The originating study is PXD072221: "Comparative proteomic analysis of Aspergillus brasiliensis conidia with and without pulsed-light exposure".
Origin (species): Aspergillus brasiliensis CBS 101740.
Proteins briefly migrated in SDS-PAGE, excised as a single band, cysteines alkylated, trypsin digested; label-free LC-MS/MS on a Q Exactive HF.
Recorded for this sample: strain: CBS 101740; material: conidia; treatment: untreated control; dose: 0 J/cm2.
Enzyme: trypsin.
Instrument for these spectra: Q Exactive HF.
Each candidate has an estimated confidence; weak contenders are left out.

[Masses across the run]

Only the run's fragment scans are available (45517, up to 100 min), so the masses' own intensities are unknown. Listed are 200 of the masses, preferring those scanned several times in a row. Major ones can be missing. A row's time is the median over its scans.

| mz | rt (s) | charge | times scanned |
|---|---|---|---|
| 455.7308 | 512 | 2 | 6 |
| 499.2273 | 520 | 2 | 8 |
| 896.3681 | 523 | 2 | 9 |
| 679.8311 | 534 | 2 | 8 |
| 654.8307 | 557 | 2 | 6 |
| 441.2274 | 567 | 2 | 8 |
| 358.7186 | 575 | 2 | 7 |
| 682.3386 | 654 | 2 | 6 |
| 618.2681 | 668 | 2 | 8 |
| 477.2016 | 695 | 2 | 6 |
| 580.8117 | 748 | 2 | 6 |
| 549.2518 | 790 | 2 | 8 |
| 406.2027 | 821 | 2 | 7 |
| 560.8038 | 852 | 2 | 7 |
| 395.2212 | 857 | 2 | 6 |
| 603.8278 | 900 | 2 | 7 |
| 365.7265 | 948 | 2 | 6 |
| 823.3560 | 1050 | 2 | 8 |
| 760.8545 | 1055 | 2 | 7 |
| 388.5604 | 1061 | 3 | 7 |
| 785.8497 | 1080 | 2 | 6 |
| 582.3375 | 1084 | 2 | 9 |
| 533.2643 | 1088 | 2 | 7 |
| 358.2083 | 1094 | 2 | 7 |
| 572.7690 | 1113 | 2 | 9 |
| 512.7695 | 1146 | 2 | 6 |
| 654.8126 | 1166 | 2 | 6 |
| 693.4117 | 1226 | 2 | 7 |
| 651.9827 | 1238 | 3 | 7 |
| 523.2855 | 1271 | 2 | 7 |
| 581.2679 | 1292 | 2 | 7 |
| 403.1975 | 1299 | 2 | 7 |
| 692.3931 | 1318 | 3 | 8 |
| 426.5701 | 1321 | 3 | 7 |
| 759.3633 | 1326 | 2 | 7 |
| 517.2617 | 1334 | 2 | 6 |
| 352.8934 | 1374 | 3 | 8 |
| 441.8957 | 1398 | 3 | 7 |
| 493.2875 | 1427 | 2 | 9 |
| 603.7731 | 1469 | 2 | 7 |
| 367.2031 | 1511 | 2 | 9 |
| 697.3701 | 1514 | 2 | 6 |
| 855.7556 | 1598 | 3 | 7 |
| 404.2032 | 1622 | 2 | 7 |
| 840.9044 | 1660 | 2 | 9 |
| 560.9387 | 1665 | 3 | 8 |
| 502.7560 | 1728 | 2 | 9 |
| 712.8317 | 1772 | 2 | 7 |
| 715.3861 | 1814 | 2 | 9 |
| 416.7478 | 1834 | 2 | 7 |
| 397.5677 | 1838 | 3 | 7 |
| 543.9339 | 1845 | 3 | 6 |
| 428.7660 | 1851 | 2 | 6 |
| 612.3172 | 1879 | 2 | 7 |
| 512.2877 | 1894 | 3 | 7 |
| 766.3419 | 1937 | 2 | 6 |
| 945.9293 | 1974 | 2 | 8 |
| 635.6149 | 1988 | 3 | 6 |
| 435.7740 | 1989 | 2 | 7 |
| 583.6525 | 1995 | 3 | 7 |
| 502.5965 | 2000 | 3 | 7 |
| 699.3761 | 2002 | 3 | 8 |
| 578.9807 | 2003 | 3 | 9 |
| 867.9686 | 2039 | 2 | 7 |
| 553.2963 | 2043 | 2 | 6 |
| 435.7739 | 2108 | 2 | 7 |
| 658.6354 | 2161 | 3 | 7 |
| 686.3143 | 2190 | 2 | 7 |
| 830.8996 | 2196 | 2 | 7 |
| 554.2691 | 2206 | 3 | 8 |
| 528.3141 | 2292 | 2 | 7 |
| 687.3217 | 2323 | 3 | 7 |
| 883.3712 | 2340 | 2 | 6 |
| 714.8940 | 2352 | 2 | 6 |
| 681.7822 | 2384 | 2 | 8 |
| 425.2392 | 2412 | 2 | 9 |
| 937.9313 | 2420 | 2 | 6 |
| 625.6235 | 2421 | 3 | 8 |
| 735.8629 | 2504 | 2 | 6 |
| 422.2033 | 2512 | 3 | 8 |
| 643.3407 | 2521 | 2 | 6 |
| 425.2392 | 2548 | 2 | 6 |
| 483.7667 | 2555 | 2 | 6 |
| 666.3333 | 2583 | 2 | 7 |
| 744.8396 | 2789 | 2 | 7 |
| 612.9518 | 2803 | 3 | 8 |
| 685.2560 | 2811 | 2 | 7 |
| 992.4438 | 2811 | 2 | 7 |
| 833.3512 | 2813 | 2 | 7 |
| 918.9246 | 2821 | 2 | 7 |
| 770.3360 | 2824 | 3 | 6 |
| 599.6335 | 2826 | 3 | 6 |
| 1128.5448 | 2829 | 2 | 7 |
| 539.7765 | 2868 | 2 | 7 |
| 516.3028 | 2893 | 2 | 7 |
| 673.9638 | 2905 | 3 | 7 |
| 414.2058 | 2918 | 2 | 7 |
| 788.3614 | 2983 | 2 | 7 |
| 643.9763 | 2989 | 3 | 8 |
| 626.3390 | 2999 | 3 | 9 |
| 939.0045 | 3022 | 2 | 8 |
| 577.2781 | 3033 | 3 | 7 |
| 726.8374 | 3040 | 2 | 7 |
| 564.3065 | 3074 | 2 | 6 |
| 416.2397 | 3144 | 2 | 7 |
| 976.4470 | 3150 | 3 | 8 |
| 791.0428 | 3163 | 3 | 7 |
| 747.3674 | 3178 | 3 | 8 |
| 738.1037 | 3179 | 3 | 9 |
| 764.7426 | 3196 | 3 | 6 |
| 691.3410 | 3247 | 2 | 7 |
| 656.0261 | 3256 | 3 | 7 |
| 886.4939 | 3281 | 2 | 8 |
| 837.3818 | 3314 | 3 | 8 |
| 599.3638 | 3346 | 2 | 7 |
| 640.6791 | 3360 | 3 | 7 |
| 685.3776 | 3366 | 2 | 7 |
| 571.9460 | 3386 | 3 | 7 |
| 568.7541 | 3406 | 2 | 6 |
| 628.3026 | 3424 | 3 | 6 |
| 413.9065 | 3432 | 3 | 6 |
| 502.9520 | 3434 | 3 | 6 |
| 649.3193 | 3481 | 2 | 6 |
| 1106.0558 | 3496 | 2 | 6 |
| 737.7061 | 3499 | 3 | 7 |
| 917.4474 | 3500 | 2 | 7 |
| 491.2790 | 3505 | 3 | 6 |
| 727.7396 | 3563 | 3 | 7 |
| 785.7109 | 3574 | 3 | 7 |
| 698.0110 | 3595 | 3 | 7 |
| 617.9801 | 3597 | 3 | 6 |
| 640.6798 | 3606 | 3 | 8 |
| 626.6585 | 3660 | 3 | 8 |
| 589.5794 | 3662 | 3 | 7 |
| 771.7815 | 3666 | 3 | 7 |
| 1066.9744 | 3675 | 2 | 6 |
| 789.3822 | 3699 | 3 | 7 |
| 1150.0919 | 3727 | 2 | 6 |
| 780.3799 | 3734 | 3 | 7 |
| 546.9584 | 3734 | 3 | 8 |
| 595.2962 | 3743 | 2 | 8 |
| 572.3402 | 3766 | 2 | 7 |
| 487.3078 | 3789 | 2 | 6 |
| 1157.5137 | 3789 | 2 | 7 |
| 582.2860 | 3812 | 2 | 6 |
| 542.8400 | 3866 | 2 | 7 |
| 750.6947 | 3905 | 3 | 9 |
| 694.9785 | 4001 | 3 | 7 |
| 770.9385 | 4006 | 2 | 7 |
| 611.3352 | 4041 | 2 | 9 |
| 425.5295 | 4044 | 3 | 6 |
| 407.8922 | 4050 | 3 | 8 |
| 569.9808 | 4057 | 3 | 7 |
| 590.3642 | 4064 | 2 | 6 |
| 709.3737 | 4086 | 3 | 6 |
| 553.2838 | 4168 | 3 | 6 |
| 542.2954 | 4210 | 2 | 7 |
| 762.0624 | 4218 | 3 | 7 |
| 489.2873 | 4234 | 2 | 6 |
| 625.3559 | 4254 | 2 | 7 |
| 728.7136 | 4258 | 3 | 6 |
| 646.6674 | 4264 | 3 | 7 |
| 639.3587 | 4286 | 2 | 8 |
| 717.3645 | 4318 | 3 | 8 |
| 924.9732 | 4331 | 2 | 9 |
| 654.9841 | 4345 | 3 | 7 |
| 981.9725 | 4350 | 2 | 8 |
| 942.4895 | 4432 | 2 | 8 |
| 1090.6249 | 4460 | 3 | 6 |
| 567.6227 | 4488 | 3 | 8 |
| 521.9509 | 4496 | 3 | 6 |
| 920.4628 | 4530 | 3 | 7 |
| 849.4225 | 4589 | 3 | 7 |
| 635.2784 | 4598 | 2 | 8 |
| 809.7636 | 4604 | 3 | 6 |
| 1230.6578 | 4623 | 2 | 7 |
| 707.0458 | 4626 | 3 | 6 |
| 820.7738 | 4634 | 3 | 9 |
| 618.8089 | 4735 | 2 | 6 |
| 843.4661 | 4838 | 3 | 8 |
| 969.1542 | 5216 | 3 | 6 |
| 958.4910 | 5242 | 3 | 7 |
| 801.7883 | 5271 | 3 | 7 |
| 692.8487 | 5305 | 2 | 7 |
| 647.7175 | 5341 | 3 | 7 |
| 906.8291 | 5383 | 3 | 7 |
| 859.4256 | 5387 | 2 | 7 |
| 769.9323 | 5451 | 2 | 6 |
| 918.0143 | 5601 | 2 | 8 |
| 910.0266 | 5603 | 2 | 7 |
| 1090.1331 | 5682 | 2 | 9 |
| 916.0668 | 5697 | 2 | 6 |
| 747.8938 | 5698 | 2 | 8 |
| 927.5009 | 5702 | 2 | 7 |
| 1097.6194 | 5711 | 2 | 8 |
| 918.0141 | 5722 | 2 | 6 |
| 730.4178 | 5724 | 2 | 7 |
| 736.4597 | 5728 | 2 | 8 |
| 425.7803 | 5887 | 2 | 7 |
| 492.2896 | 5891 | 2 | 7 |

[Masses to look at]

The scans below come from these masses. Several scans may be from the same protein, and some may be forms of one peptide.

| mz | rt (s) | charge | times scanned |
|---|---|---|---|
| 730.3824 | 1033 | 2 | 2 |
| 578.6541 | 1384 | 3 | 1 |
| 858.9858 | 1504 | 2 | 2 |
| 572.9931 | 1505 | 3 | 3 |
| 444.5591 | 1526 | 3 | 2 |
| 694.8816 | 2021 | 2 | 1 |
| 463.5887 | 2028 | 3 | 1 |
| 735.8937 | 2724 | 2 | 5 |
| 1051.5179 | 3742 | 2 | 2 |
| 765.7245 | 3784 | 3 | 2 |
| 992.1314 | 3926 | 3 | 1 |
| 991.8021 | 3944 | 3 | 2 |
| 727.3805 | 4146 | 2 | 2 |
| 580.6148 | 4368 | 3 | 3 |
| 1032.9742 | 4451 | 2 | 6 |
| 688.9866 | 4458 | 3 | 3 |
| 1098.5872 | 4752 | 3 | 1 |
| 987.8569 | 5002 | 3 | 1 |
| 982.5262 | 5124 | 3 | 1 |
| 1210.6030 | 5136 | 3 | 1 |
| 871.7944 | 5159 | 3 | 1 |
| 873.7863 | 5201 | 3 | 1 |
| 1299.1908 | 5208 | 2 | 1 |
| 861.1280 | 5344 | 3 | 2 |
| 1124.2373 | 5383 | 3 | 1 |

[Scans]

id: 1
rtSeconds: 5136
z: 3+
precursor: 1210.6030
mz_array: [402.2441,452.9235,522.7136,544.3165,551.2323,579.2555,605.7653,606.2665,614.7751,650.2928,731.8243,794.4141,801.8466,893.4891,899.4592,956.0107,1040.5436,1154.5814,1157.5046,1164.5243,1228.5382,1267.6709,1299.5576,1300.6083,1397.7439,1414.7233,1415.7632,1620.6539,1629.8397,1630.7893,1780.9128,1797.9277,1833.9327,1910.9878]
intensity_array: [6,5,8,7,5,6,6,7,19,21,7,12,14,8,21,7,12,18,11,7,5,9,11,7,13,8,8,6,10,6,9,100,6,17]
Fragment matches: 402.2441 -> y4; 544.3165 -> y6 +AA; 794.4141 -> y8 +SY; 893.4891 -> y9 +V; 1040.5436 -> y10 +F; 1154.5814 -> y11 +N; 1267.6709 -> y12 +L; 1414.7233 -> y13 +F; 1629.8397 -> y16 +GGT; 1797.9277 -> y18 +PA; 899.4592 -> y18²⁺; 1910.9878 -> y19 +I; 956.0107 -> y19²⁺; 522.7136 -> b10²⁺; 1157.5046 -> b11 +L; 579.2555 -> b11²⁺; 1228.5382 -> b12 +A; 614.7751 -> b12²⁺; 1299.5576 -> b13 +A; 650.2928 -> b13²⁺; 731.8243 -> b14²⁺ +Y; 1780.9128 -> y18-NH3; 605.7653 -> b12-H2O²⁺; 606.2665 -> b12-NH3²⁺; 801.8466 -> b16-H2O²⁺
Proposed sequence: EHAM[Oxidation]AAVM[Oxidation]NGLAAYGTVIPAGGTFLNFVSYAAGAVR
Confidence: strong
Source protein: Transketolase (ASPBRDRAFT_194499, A0A1L9UPI5)

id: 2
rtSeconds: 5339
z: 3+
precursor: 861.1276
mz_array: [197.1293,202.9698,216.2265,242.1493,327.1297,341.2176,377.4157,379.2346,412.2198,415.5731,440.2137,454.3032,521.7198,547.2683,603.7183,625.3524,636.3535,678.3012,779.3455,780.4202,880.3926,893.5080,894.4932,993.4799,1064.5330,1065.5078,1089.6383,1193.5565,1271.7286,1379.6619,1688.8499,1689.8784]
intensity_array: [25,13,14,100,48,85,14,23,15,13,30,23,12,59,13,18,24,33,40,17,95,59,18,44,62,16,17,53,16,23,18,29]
Fragment matches: 547.2683 -> y4; 678.3012 -> y5 +M; 779.3455 -> y6 +T; 880.3926 -> y7 +T; 993.4799 -> y8 +L; 1064.5330 -> y9 +A; 1193.5565 -> y10 +E; 1379.6619 -> y12 +SV; 1688.8499 -> y15 +PVL; 242.1493 -> b2 +LQ; 341.2176 -> b3 +V; 454.3032 -> b4 +L; 780.4202 -> b7 +PDN; 893.5080 -> b8 +I; 1089.6383 -> b10 +PV; 1271.7286 -> b12-H2O; 197.1293 -> internal PV; 327.1297 -> internal PDN; 440.2137 -> internal LPDN; 625.3524 -> internal PVLSVE
Proposed sequence: LQVLPDNIPVLSVEALTTMGWER
Confidence: very strong
Source protein: Transketolase (ASPBRDRAFT_194499, A0A1L9UPI5)

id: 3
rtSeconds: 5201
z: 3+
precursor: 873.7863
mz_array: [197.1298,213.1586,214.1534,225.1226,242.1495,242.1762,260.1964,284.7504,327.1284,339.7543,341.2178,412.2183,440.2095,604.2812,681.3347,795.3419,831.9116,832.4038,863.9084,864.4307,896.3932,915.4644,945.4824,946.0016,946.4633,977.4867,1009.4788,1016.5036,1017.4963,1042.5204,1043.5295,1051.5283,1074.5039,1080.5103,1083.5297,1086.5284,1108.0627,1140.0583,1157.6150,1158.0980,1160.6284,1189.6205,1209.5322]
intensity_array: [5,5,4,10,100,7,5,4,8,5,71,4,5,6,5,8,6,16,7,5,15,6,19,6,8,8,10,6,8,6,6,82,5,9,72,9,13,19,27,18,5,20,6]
Fragment matches: 795.3419 -> y6; 896.3932 -> y7 +T; 1009.4788 -> y8 +L; 1080.5103 -> y9 +A; 977.4867 -> y17²⁺; 1083.5297 -> y19²⁺ +PD; 1140.0583 -> y20²⁺ +L; 242.1495 -> b2 +LQ; 341.2178 -> b3 +V; 945.4824 -> y8-CH4SO; 1051.5283 -> y19-CH4SO²⁺; 1108.0627 -> y20-CH4SO²⁺; 225.1226 -> b2-NH3; 214.1534 -> a2; 197.1298 -> internal PV; 213.1586 -> internal VL; 327.1284 -> internal PDN
Proposed sequence: LQVLPDNIPVLSVEALTTM[Oxidation]GWER plus a sodium ion in place of a proton (+21.982 Da), site not determined
Confidence: very weak
Source protein: Transketolase (ASPBRDRAFT_194499, A0A1L9UPI5), if the peptide is right

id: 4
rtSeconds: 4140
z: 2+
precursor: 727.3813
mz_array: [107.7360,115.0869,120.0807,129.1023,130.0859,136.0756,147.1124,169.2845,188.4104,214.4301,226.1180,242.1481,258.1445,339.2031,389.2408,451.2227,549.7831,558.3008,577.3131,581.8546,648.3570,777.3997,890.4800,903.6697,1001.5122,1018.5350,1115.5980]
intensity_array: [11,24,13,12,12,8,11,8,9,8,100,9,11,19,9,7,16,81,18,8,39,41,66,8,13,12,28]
Fragment matches: 147.1124 -> y1 +K; 389.2408 -> y3 +IE; 577.3131 -> y5 +ST; 648.3570 -> y6 +A; 777.3997 -> y7 +E; 890.4800 -> y8 +L; 1018.5350 -> y9 +Q; 1115.5980 -> y10 +P; 558.3008 -> y10²⁺; 129.1023 -> y1-H2O; 130.0859 -> y1-NH3; 258.1445 -> y2-H2O; 1001.5122 -> y9-NH3; 549.7831 -> y10-NH3²⁺; 226.1180 -> internal PQ; 242.1481 -> internal QL; 339.2031 -> internal LPQ
Proposed sequence: [Gln->pyro-Glu]-QNLPQLEASTIEK
Confidence: very strong
Source protein: Transketolase (ASPBRDRAFT_194499, A0A1L9UPI5)

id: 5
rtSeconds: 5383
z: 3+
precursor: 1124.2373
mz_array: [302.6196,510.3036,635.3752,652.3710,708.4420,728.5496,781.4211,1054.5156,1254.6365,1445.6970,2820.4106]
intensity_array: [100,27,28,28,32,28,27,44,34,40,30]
Fragment matches: 652.3710 -> y6; 781.4211 -> y7 +E; 1054.5156 -> y9 +C[Carbamidomethyl]I; 1254.6365 -> y11 +SI
Proposed sequence: GAYVALEAPDAAVTLISTGSEVSIC[Carbamidomethyl]IEAASYLK as its M+1 isotope
Confidence: weak
Source protein: Transketolase (ASPBRDRAFT_194499, A0A1L9UPI5), if the peptide is right

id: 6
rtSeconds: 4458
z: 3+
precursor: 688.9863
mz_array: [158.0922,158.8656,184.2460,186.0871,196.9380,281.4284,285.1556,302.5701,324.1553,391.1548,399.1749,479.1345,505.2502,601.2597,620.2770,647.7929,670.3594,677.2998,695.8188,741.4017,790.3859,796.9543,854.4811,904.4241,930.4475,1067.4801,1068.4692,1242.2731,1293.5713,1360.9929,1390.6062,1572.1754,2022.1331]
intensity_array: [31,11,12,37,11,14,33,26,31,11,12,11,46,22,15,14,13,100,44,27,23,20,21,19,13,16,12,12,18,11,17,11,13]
Fragment matches: 505.2502 -> y4; 620.2770 -> y5 +D; 677.2998 -> y6 +G; 790.3859 -> y7 +I; 904.4241 -> y8 +N; 1067.4801 -> y9 +Y; 1293.5713 -> y11 +PE; 695.8188 -> y12²⁺ +P; 186.0871 -> b2 +NA; 285.1556 -> b3 +V; 158.0922 -> a2; 324.1553 -> internal PPE; 601.2597 -> internal PPEYN
Proposed sequence: NAVDFQPPEYNIGDWSGR
Confidence: very strong
Source protein: Transketolase (ASPBRDRAFT_194499, A0A1L9UPI5)

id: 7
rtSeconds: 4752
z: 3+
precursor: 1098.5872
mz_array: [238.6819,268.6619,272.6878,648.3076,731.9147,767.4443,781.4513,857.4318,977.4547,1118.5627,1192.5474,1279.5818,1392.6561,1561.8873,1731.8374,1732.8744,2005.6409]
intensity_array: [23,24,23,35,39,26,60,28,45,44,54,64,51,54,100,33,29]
Fragment matches: 648.3076 -> y6; 977.4547 -> y9 +DLT; 1192.5474 -> y12 +GSA; 1279.5818 -> y13 +S; 1392.6561 -> y14 +L; 1731.8374 -> y17 +PEL; 731.9147 -> b13²⁺; 1561.8873 -> b14 +V; 781.4513 -> b14²⁺; 857.4318 -> y17-H2O²⁺
Proposed sequence: KLSEAVLEKIHDVVPELLSGSADLTGSNNTR as its M+1 isotope
Confidence: weak
Source protein: Transketolase (ASPBRDRAFT_194499, A0A1L9UPI5), if the peptide is right

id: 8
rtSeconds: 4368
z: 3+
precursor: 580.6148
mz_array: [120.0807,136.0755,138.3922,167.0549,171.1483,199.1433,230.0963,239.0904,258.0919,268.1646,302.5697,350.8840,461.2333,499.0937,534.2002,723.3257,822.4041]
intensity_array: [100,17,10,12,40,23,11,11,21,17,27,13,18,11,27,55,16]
Fragment matches: 461.2333 -> y4; 723.3257 -> y6 +FD; 822.4041 -> y7 +V; 199.1433 -> b2 +VV; 268.1646 -> b3-H2O; 171.1483 -> a2; 230.0963 -> internal PC[Carbamidomethyl]-CO; 258.0919 -> internal PC[Carbamidomethyl]; 534.2002 -> internal PC[Carbamidomethyl]FE; 120.0807 -> Imm-F
Proposed sequence: VVSVPC[Carbamidomethyl]FEVFDAQDK
Confidence: strong
Source protein: Transketolase (ASPBRDRAFT_194499, A0A1L9UPI5)

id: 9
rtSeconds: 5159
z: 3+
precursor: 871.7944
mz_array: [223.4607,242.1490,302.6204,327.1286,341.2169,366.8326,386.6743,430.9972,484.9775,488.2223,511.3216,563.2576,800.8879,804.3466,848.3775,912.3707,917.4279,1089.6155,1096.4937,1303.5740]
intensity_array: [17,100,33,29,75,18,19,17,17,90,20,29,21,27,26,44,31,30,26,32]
Fragment matches: 563.2576 -> y4; 912.3707 -> y7 +TTM[Oxidation]; 1096.4937 -> y9 +AL; 242.1490 -> b2 +LQ; 341.2169 -> b3 +V; 1089.6155 -> b10; 488.2223 -> y3-H2O; 848.3775 -> y7-CH4SO; 327.1286 -> internal PDN
Proposed sequence: LQVLPDNIPVLSVEALTTM[Oxidation]GW[Oxidation]ER
Confidence: very weak
Source protein: Transketolase (ASPBRDRAFT_194499, A0A1L9UPI5), if the peptide is right

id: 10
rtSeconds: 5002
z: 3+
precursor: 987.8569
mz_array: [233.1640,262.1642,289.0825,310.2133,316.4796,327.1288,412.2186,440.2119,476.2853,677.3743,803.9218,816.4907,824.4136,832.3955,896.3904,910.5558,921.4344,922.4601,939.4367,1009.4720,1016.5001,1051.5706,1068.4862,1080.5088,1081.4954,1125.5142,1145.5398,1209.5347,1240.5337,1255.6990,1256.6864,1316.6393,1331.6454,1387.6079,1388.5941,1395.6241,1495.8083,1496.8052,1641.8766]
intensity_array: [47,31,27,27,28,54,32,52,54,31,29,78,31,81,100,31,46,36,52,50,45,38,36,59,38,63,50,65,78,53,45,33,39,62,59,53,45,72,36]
Fragment matches: 896.3904 -> y7; 1009.4720 -> y8 +L; 1080.5088 -> y9 +A; 476.2853 -> b4; 816.4907 -> b7 +QVL; 1256.6864 -> b11; 677.3743 -> b12²⁺ +P; 832.3955 -> y7-CH4SO; 1331.6454 -> y12-CH4SO; 310.2133 -> internal VLP
Proposed sequence: AYKLQVLPDN[Deamidated]IPVLSVEALTTM[Oxidation]GWER as its M+1 isotope
Confidence: weak
Lower-ranked matches: AYKLQVLPDNIPVLSVEALTTM[Oxidation]GWER as its M+2 isotope (very weak)
Either deamidation, or the instrument picked a heavier isotope.
Source protein: Transketolase (ASPBRDRAFT_194499, A0A1L9UPI5)

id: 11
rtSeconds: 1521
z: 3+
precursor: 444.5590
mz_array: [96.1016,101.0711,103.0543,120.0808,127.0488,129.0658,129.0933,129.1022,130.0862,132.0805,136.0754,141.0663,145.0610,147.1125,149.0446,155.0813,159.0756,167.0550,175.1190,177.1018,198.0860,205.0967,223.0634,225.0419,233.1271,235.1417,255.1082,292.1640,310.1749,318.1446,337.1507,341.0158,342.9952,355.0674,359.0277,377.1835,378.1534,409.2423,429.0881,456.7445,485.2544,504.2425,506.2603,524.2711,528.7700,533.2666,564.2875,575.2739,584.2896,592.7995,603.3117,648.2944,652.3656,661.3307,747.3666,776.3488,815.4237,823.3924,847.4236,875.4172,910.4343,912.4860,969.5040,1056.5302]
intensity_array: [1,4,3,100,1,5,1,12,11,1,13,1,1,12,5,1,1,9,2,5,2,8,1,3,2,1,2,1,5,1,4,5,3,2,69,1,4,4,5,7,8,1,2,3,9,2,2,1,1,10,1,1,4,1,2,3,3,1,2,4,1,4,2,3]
Fragment matches: 147.1125 -> y1 +K; 310.1749 -> y2 +Y; 409.2423 -> y3 +V; 524.2711 -> y4 +D; 652.3656 -> y5 +K; 815.4237 -> y6 +Y; 912.4860 -> y7 +P; 456.7445 -> y7²⁺; 969.5040 -> y8 +G; 485.2544 -> y8²⁺; 1056.5302 -> y9 +S; 528.7700 -> y9²⁺; 564.2875 -> y10²⁺ +A; 592.7995 -> y11²⁺ +G; 205.0967 -> b2 +FG; 129.1022 -> y1-H2O; 130.0862 -> y1-NH3; 292.1640 -> y2-H2O; 506.2603 -> y4-H2O; 584.2896 -> y11-NH3²⁺; 177.1018 -> a2; 101.0711 -> internal GA-CO; 127.0488 -> internal SG-H2O; 129.0658 -> internal GA; 141.0663 -> internal AS-H2O; 145.0610 -> internal SG; 155.0813 -> internal GP; 159.0756 -> internal AS; 318.1446 -> internal GPY; 504.2425 -> internal PYKD; 603.3117 -> internal PYKDV; 120.0808 -> Imm-F; 136.0754 -> Imm-Y
Proposed sequence: FGASGPYKDVYK
Confidence: very strong
Source protein: Transketolase (ASPBRDRAFT_194499, A0A1L9UPI5)

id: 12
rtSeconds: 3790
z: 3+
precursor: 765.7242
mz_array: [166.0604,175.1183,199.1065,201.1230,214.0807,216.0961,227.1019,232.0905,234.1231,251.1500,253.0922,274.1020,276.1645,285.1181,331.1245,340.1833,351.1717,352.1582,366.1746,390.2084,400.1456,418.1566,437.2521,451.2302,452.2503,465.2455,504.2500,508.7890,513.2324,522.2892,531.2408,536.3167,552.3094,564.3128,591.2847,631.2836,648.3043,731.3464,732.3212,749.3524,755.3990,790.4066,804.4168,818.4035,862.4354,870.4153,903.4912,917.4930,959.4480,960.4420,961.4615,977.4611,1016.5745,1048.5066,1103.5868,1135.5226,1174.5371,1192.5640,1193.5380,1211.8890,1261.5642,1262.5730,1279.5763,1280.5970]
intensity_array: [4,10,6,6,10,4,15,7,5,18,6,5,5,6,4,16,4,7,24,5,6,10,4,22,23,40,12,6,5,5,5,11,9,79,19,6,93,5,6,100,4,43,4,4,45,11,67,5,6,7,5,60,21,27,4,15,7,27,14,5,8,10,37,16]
Fragment matches: 175.1183 -> y1 +R; 276.1645 -> y2 +T; 390.2084 -> y3 +N; 504.2500 -> y4 +N; 591.2847 -> y5 +S; 648.3043 -> y6 +G; 749.3524 -> y7 +T; 862.4354 -> y8 +L; 977.4611 -> y9 +D; 1048.5066 -> y10 +A; 1135.5226 -> y11 +S; 1192.5640 -> y12 +G; 1279.5763 -> y13 +S; 251.1500 -> b2 +IH; 366.1746 -> b3 +D; 465.2455 -> b4 +V; 564.3128 -> b5 +V; 790.4066 -> b7 +PE; 903.4912 -> b8 +L; 452.2503 -> b8²⁺; 1016.5745 -> b9 +L; 508.7890 -> b9²⁺; 552.3094 -> b10²⁺ +S; 631.2836 -> y6-NH3; 731.3464 -> y7-H2O; 732.3212 -> y7-NH3; 959.4480 -> y9-H2O; 960.4420 -> y9-NH3; 1174.5371 -> y12-H2O; 1261.5642 -> y13-H2O; 1262.5730 -> y13-NH3; 437.2521 -> a4; 536.3167 -> a5; 199.1065 -> internal PE-CO; 201.1230 -> internal LS; 214.0807 -> internal SGS-H2O; 216.0961 -> internal NT; 227.1019 -> internal PE; 232.0905 -> internal SGS; 253.0922 -> internal HD; 274.1020 -> internal SAD; 331.1245 -> internal GSAD; 340.1833 -> internal PEL; 352.1582 -> internal HDV; 451.2302 -> internal HDVV
Proposed sequence: IHDVVPELLSGSADLTGSNNTR
Confidence: very strong
Source protein: Transketolase (ASPBRDRAFT_194499, A0A1L9UPI5)

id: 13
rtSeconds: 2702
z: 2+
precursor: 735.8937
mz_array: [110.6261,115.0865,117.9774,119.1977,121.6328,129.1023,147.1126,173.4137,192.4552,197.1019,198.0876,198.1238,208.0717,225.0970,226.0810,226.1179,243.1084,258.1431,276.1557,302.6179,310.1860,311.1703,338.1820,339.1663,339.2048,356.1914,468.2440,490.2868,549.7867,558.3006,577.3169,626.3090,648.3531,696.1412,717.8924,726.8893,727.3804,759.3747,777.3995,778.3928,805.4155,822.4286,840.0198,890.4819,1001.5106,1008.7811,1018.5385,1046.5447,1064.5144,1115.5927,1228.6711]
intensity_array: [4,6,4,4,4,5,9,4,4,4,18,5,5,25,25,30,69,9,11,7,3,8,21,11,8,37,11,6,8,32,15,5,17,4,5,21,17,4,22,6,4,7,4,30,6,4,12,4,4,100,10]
Against scan 4, the neutral mass is about 17.02 Da heavier. Shared peaks include scan 4's y1, y5, y6, y7, y8, y9, y10 and y10²⁺.
Fragment matches: 147.1126 -> y1 +K; 276.1557 -> y2 +E; 490.2868 -> y4 +TI; 577.3169 -> y5 +S; 648.3531 -> y6 +A; 777.3995 -> y7 +E; 890.4819 -> y8 +L; 1018.5385 -> y9 +Q; 1115.5927 -> y10 +P; 558.3006 -> y10²⁺; 1228.6711 -> y11 +L; 243.1084 -> b2 +QN; 356.1914 -> b3 +L; 129.1023 -> y1-H2O; 258.1431 -> y2-H2O; 1001.5106 -> y9-NH3; 549.7867 -> y10-NH3²⁺; 225.0970 -> b2-H2O; 226.0810 -> b2-NH3; 338.1820 -> b3-H2O; 339.1663 -> b3-NH3; 805.4155 -> b7-H2O; 726.8893 -> precursor-H2O²⁺; 727.3804 -> precursor-NH3²⁺; 198.1238 -> internal PQ-CO; 226.1179 -> internal PQ; 339.2048 -> internal LPQ; 468.2440 -> internal PQLE; 626.3090 -> internal PQLEAS
Proposed sequence: QNLPQLEASTIEK
Confidence: very strong
Source protein: Transketolase (ASPBRDRAFT_194499, A0A1L9UPI5)

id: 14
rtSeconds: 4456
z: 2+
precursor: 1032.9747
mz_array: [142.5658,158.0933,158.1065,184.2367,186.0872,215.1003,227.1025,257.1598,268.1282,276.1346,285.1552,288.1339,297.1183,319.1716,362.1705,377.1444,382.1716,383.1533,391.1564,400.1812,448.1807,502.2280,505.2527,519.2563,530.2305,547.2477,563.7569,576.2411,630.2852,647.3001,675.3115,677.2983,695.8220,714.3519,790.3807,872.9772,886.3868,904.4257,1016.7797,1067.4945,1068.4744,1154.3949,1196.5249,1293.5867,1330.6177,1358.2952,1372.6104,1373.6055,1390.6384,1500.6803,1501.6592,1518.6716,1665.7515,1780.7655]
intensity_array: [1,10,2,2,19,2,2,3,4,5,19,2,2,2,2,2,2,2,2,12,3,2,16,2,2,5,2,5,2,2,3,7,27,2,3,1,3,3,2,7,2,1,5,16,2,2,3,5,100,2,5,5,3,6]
Same neutral mass as scan 6, at another charge and at about the same time. The peaks in common include scan 6's b3, y4, y6, y7, y8, y9, y11 and y12²⁺.
Fragment matches: 319.1716 -> y3 +SGR; 505.2527 -> y4 +W; 677.2983 -> y6 +GD; 790.3807 -> y7 +I; 904.4257 -> y8 +N; 1067.4945 -> y9 +Y; 1196.5249 -> y10 +E; 1293.5867 -> y11 +P; 647.3001 -> y11²⁺; 1390.6384 -> y12 +P; 695.8220 -> y12²⁺; 1518.6716 -> y13 +Q; 1665.7515 -> y14 +F; 1780.7655 -> y15 +D; 186.0872 -> b2 +NA; 285.1552 -> b3 +V; 400.1812 -> b4 +D; 547.2477 -> b5 +F; 675.3115 -> b6 +Q; 1372.6104 -> y12-H2O; 1373.6055 -> y12-NH3; 1500.6803 -> y13-H2O; 1501.6592 -> y13-NH3; 268.1282 -> b3-NH3; 382.1716 -> b4-H2O; 383.1533 -> b4-NH3; 530.2305 -> b5-NH3; 158.0933 -> a2; 257.1598 -> a3; 519.2563 -> a5; 215.1003 -> internal VD; 227.1025 -> internal PE; 276.1346 -> internal FQ; 362.1705 -> internal VDF
Proposed sequence: NAVDFQPPEYNIGDWSGR
Confidence: very strong
Source protein: Transketolase (ASPBRDRAFT_194499, A0A1L9UPI5)

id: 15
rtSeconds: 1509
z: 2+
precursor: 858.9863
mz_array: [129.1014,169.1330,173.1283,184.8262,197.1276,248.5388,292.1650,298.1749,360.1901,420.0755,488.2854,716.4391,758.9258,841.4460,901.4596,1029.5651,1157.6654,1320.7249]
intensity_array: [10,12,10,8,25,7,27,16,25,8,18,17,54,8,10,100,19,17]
Fragment matches: 716.4391 -> y7; 1029.5651 -> y10 +PTD; 1157.6654 -> y11 +K; 1320.7249 -> y12 +Y; 758.9258 -> y14²⁺ +PV; 298.1749 -> b3 +SLP; 129.1014 -> y1-H2O; 173.1283 -> a2; 169.1330 -> internal PV-CO; 197.1276 -> internal PV; 292.1650 -> internal YK; 360.1901 -> internal PVY; 488.2854 -> internal PVYK
Proposed sequence: SLPVYKPTDAAVATRK
Confidence: strong
Source protein: Transketolase (ASPBRDRAFT_194499, A0A1L9UPI5)

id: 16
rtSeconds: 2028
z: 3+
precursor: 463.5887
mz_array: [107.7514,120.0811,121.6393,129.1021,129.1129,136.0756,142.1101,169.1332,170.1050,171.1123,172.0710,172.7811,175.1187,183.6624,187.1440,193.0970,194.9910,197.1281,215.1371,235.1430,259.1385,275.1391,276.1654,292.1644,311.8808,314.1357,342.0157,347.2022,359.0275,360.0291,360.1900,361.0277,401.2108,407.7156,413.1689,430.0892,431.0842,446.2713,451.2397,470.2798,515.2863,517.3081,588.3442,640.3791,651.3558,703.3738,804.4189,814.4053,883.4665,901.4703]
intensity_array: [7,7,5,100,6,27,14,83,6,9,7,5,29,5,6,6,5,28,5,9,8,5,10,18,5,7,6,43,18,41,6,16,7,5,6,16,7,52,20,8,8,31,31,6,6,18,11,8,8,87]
Fragment matches: 175.1187 -> y1 +R; 276.1654 -> y2 +T; 347.2022 -> y3 +A; 446.2713 -> y4 +V; 517.3081 -> y5 +A; 588.3442 -> y6 +A; 703.3738 -> y7 +D; 804.4189 -> y8 +T; 901.4703 -> y9 +P; 451.2397 -> y9²⁺; 515.2863 -> y10²⁺ +K; 197.1281 -> b2 +PV; 360.1900 -> b3 +Y; 401.2108 -> b7²⁺; 259.1385 -> y2-NH3; 883.4665 -> y9-H2O; 470.2798 -> b4-H2O; 169.1332 -> a2; 171.1123 -> internal AV; 292.1644 -> internal YK; 314.1357 -> internal PTD; 129.1129 -> Imm-R; 136.0756 -> Imm-Y
Proposed sequence: PVYKPTDAAVATR
Confidence: very strong
Source protein: Transketolase (ASPBRDRAFT_194499, A0A1L9UPI5)

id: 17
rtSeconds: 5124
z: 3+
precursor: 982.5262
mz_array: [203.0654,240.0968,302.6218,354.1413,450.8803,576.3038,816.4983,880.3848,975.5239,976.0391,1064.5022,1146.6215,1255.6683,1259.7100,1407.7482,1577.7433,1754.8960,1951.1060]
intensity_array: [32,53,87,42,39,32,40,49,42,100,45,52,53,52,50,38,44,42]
Fragment matches: 880.3848 -> y7; 1064.5022 -> y9 +AL; 816.4983 -> b7; 1255.6683 -> b11; 1951.1060 -> b18; 976.0391 -> b18²⁺
Proposed sequence: AYKLQVLPDNIPVLSVEALTTMGWER as its M+2 isotope
Confidence: weak
Source protein: Transketolase (ASPBRDRAFT_194499, A0A1L9UPI5), if the peptide is right

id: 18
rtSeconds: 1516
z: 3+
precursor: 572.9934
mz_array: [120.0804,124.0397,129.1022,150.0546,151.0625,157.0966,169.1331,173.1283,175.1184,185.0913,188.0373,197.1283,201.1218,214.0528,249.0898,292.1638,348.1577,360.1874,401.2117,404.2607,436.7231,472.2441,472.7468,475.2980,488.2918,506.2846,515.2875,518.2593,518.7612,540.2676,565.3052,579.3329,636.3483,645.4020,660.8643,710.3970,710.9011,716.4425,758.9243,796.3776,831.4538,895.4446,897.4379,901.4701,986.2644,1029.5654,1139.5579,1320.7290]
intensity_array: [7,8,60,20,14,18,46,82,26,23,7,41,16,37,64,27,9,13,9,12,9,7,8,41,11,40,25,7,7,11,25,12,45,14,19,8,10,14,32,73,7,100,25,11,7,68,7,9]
The same neutral mass as scan 15, at another charge and at about the same time. Shared peaks include that scan's y7, y10, y12 and y14²⁺.
Fragment matches: 404.2607 -> y3 +TRK; 475.2980 -> y4 +A; 645.4020 -> y6 +AV; 716.4425 -> y7 +A; 831.4538 -> y8 +D; 1029.5654 -> y10 +PT; 515.2875 -> y10²⁺; 579.3329 -> y11²⁺ +K; 1320.7290 -> y12 +Y; 660.8643 -> y12²⁺; 710.3970 -> y13²⁺ +V; 758.9243 -> y14²⁺ +P; 201.1218 -> b2 +SL; 129.1022 -> y1-H2O; 506.2846 -> y10-H2O²⁺; 173.1283 -> a2; 360.1874 -> internal PVY; 710.9011 -> y13²⁺ M+1
Proposed sequence: SLPVYKPTDAAVATRK
Confidence: very strong
Source protein: Transketolase (ASPBRDRAFT_194499, A0A1L9UPI5)

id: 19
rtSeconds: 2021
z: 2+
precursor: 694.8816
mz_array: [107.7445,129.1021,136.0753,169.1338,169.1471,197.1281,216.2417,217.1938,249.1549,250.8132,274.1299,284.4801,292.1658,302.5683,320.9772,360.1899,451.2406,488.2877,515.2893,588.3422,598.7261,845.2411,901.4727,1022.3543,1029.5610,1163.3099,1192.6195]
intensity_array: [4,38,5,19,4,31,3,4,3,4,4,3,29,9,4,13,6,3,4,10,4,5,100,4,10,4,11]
Same neutral mass as scan 16, in a different charge state and at about the same time. The peaks in common include scan 16's b2, b3, y6, y9, y9²⁺ and y10²⁺.
Fragment matches: 588.3422 -> y6; 901.4727 -> y9 +PTD; 451.2406 -> y9²⁺; 1029.5610 -> y10 +K; 515.2893 -> y10²⁺; 1192.6195 -> y11 +Y; 197.1281 -> b2 +PV; 360.1899 -> b3 +Y; 488.2877 -> b4 +K; 169.1338 -> a2; 292.1658 -> internal YK; 136.0753 -> Imm-Y
Proposed sequence: PVYKPTDAAVATR
Confidence: moderate
Source protein: Transketolase (ASPBRDRAFT_194499, A0A1L9UPI5), if the peptide is right

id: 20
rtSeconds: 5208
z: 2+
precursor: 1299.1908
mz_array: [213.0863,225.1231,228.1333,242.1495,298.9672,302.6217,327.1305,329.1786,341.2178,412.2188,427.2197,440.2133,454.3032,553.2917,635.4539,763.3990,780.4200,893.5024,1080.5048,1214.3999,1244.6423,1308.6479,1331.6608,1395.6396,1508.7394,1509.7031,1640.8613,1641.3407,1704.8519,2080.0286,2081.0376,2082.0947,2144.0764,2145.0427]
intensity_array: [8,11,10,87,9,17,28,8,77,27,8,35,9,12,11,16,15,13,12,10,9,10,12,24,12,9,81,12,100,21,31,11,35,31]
Compared with scan 2, the neutral mass is about 16.01 Da heavier. Recurring here: that scan's b2, b3, b4, b7 and b8. Shifted by that mass: scan 2's y12 to 1395.6396, y15 to 1704.8519.
Fragment matches: 1080.5048 -> y9; 1308.6479 -> y11 +VE; 1395.6396 -> y12 +S; 1508.7394 -> y13 +L; 1704.8519 -> y15 +PV; 2144.0764 -> y19; 242.1495 -> b2 +LQ; 341.2178 -> b3 +V; 454.3032 -> b4 +L; 780.4200 -> b7 +PDN; 893.5024 -> b8 +I; 1331.6608 -> y12-CH4SO; 1640.8613 -> y15-CH4SO; 225.1231 -> b2-NH3; 763.3990 -> b7-NH3; 213.0863 -> internal PD; 228.1333 -> internal QV; 327.1305 -> internal PDN; 440.2133 -> internal LPDN
Proposed sequence: LQVLPDNIPVLSVEALTTM[Oxidation]GWER
Confidence: strong
Source protein: Transketolase (ASPBRDRAFT_194499, A0A1L9UPI5)

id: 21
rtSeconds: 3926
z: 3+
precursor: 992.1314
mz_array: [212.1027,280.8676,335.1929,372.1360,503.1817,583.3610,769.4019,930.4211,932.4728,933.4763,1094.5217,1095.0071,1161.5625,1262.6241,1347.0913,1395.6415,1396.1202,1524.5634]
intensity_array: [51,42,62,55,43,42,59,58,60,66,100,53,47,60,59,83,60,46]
Fragment matches: 335.1929 -> y3 +TSK; 769.4019 -> y7; 932.4728 -> y8 +Y; 1161.5625 -> y11 +SAA; 1262.6241 -> y12 +T; 1094.5217 -> y20²⁺; 1347.0913 -> y24²⁺; 1395.6415 -> y25²⁺ +P; 933.4763 -> y8 M+1
Proposed sequence: ALPN[Deamidated]C[Carbamidomethyl]MVWRPADGNETSAAYYSALTSK
Confidence: very weak
Lower-ranked matches: ALPNC[Carbamidomethyl]MVWRPADGN[Deamidated]ETSAAYYSALTSK (very weak); ALPNC[Carbamidomethyl]MVWRPADGNETSAAYYSALTSK as its M+1 isotope (very weak)
Source protein: Transketolase (ASPBRDRAFT_194499, A0A1L9UPI5), if the peptide is right

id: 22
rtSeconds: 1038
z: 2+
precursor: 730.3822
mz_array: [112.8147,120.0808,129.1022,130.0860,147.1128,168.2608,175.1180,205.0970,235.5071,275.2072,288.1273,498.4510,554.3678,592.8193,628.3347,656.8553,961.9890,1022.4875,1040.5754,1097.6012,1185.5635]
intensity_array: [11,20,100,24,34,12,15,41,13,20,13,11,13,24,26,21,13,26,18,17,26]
Relative to scan 11, the neutral mass is about 128.09 Da heavier. Shared peaks include scan 11's b2 and y1. Shifted by that mass, divided by the ion's charge: scan 11's y7 to 1040.5754 (y8 here), y8 to 1097.6012 (y9 here), y9²⁺ to 592.8193 (y10²⁺ here), y10²⁺ to 628.3347 (y11²⁺ here), y11²⁺ to 656.8553 (y12²⁺ here).
Fragment matches: 147.1128 -> y1 +K; 275.2072 -> y2 +K; 1040.5754 -> y8; 1097.6012 -> y9 +G; 592.8193 -> y10²⁺ +S; 628.3347 -> y11²⁺ +A; 656.8553 -> y12²⁺ +G; 205.0970 -> b2 +FG; 1022.4875 -> b10; 1185.5635 -> b11 +Y; 129.1022 -> y1-H2O; 130.0860 -> y1-NH3; 120.0808 -> Imm-F
Proposed sequence: FGASGPYKDVYKK
Confidence: very strong
Source protein: Transketolase (ASPBRDRAFT_194499, A0A1L9UPI5)

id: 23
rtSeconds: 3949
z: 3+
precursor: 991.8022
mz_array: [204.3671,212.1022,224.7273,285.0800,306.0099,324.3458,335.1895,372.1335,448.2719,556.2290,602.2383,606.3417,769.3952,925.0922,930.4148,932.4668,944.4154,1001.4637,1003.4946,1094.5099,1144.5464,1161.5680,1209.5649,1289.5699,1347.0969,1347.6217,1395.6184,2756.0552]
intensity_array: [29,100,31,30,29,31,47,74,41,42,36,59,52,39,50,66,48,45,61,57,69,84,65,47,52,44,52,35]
Fragment matches: 335.1895 -> y3 +TSK; 448.2719 -> y4 +L; 606.3417 -> y6 +SA; 769.3952 -> y7 +Y; 932.4668 -> y8 +Y; 1003.4946 -> y9 +A; 1161.5680 -> y11 +SA; 1001.4637 -> y19²⁺; 1094.5099 -> y20²⁺ +W; 1209.5649 -> y22²⁺ +MV; 1289.5699 -> y23²⁺ +C[Carbamidomethyl]; 930.4148 -> y25³⁺ +PN; 1144.5464 -> y11-NH3; 212.1022 -> internal PN; 602.2383 -> internal PNC[Carbamidomethyl]MV
Proposed sequence: ALPNC[Carbamidomethyl]MVWRPADGNETSAAYYSALTSK
Confidence: strong
Source protein: Transketolase (ASPBRDRAFT_194499, A0A1L9UPI5)

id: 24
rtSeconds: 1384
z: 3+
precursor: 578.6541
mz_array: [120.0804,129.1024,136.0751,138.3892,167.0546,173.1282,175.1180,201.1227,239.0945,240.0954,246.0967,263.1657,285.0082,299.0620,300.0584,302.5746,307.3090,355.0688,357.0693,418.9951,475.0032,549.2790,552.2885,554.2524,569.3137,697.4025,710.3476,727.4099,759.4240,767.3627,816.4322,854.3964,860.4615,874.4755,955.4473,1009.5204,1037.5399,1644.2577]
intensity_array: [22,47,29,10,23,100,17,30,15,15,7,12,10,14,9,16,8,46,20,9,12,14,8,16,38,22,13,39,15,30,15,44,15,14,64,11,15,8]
Fragment matches: 175.1180 -> y1 +R; 569.3137 -> y5; 697.4025 -> y6 +K; 860.4615 -> y7 +Y; 727.4099 -> b7; 874.4755 -> b8 +F; 1037.5399 -> b9 +Y; 552.2885 -> y5-NH3; 120.0804 -> Imm-F; 136.0751 -> Imm-Y
Proposed sequence: RAVATIDFYKGHTVR
Confidence: strong
Source protein: Transketolase (ASPBRDRAFT_194499, A0A1L9UPI5)

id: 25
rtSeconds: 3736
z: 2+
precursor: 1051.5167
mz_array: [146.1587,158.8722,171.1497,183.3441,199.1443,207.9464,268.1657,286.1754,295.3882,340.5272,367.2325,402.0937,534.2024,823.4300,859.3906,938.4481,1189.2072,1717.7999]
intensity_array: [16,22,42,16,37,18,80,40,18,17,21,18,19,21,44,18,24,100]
Fragment matches: 823.4300 -> y7; 938.4481 -> y8 +D; 1717.7999 -> y14; 859.3906 -> y14²⁺; 199.1443 -> b2 +VV; 286.1754 -> b3 +S; 268.1657 -> b3-H2O; 367.2325 -> b4-H2O; 171.1497 -> a2; 534.2024 -> internal PC[Carbamidomethyl]FE
Proposed sequence: VVSVPC[Carbamidomethyl]FEVFDAQDKAYK
Confidence: strong
Source protein: Transketolase (ASPBRDRAFT_194499, A0A1L9UPI5)

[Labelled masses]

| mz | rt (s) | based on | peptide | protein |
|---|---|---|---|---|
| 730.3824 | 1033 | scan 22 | FGASGPYKDVYKK | Transketolase (A0A1L9UPI5) |
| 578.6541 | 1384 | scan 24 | RAVATIDFYKGHTVR | Transketolase (A0A1L9UPI5) |
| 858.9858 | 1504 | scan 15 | SLPVYKPTDAAVATRK | Transketolase (A0A1L9UPI5) |
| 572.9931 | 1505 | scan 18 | SLPVYKPTDAAVATRK | Transketolase (A0A1L9UPI5) |
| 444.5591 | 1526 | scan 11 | FGASGPYKDVYK | Transketolase (A0A1L9UPI5) |
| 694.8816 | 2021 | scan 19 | PVYKPTDAAVATR (uncertain) | Transketolase (A0A1L9UPI5), if the peptide is right |
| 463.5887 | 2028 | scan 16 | PVYKPTDAAVATR | Transketolase (A0A1L9UPI5) |
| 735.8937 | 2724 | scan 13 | QNLPQLEASTIEK | Transketolase (A0A1L9UPI5) |
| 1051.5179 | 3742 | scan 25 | VVSVPC[Carbamidomethyl]FEVFDAQDKAYK | Transketolase (A0A1L9UPI5) |
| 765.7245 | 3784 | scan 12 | IHDVVPELLSGSADLTGSNNTR | Transketolase (A0A1L9UPI5) |
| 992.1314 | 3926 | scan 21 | ALPN[Deamidated]C[Carbamidomethyl]MVWRPADGNETSAAYYSALTSK (only a guess) | Transketolase (A0A1L9UPI5), if the peptide is right |
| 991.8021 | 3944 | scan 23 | ALPNC[Carbamidomethyl]MVWRPADGNETSAAYYSALTSK | Transketolase (A0A1L9UPI5) |
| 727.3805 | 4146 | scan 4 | [Gln->pyro-Glu]-QNLPQLEASTIEK | Transketolase (A0A1L9UPI5) |
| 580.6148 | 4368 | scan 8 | VVSVPC[Carbamidomethyl]FEVFDAQDK | Transketolase (A0A1L9UPI5) |
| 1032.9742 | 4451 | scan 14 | NAVDFQPPEYNIGDWSGR | Transketolase (A0A1L9UPI5) |
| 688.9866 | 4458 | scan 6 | NAVDFQPPEYNIGDWSGR | Transketolase (A0A1L9UPI5) |
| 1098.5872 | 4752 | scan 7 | KLSEAVLEKIHDVVPELLSGSADLTGSNNTR as its M+1 isotope (uncertain) | Transketolase (A0A1L9UPI5), if the peptide is right |
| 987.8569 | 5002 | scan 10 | AYKLQVLPDN[Deamidated]IPVLSVEALTTM[Oxidation]GWER as its M+1 isotope (uncertain) | Transketolase (A0A1L9UPI5) |
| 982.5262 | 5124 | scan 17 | AYKLQVLPDNIPVLSVEALTTMGWER as its M+2 isotope (uncertain) | Transketolase (A0A1L9UPI5), if the peptide is right |
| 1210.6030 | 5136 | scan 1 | EHAM[Oxidation]AAVM[Oxidation]NGLAAYGTVIPAGGTFLNFVSYAAGAVR | Transketolase (A0A1L9UPI5) |
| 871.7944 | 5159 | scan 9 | LQVLPDNIPVLSVEALTTM[Oxidation]GW[Oxidation]ER (only a guess) | Transketolase (A0A1L9UPI5), if the peptide is right |
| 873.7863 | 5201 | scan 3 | LQVLPDNIPVLSVEALTTM[Oxidation]GWER with a sodium ion in place of a proton (+21.982 Da) (unlocalised) (only a guess) | Transketolase (A0A1L9UPI5), if the peptide is right |
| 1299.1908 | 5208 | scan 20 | LQVLPDNIPVLSVEALTTM[Oxidation]GWER | Transketolase (A0A1L9UPI5) |
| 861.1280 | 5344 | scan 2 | LQVLPDNIPVLSVEALTTMGWER | Transketolase (A0A1L9UPI5) |
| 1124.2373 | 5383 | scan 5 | GAYVALEAPDAAVTLISTGSEVSIC[Carbamidomethyl]IEAASYLK as its M+1 isotope (uncertain) | Transketolase (A0A1L9UPI5), if the peptide is right |

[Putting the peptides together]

- Scans 1, 2, 4, 6, 8, 10, 11, 12, 13, 14, 15, 16, 18, 20, 22, 23, 24 and 25: 14 peptides of Transketolase (ASPBRDRAFT_194499, A0A1L9UPI5). These scans cover residues 345-360, 369-390, 393-410, 418-453, 491-517, 528-540, 585-625, 636-648 and 659-673 of its 684 residues. Scans 3, 5, 7, 9, 17, 19 and 21 may belong here too.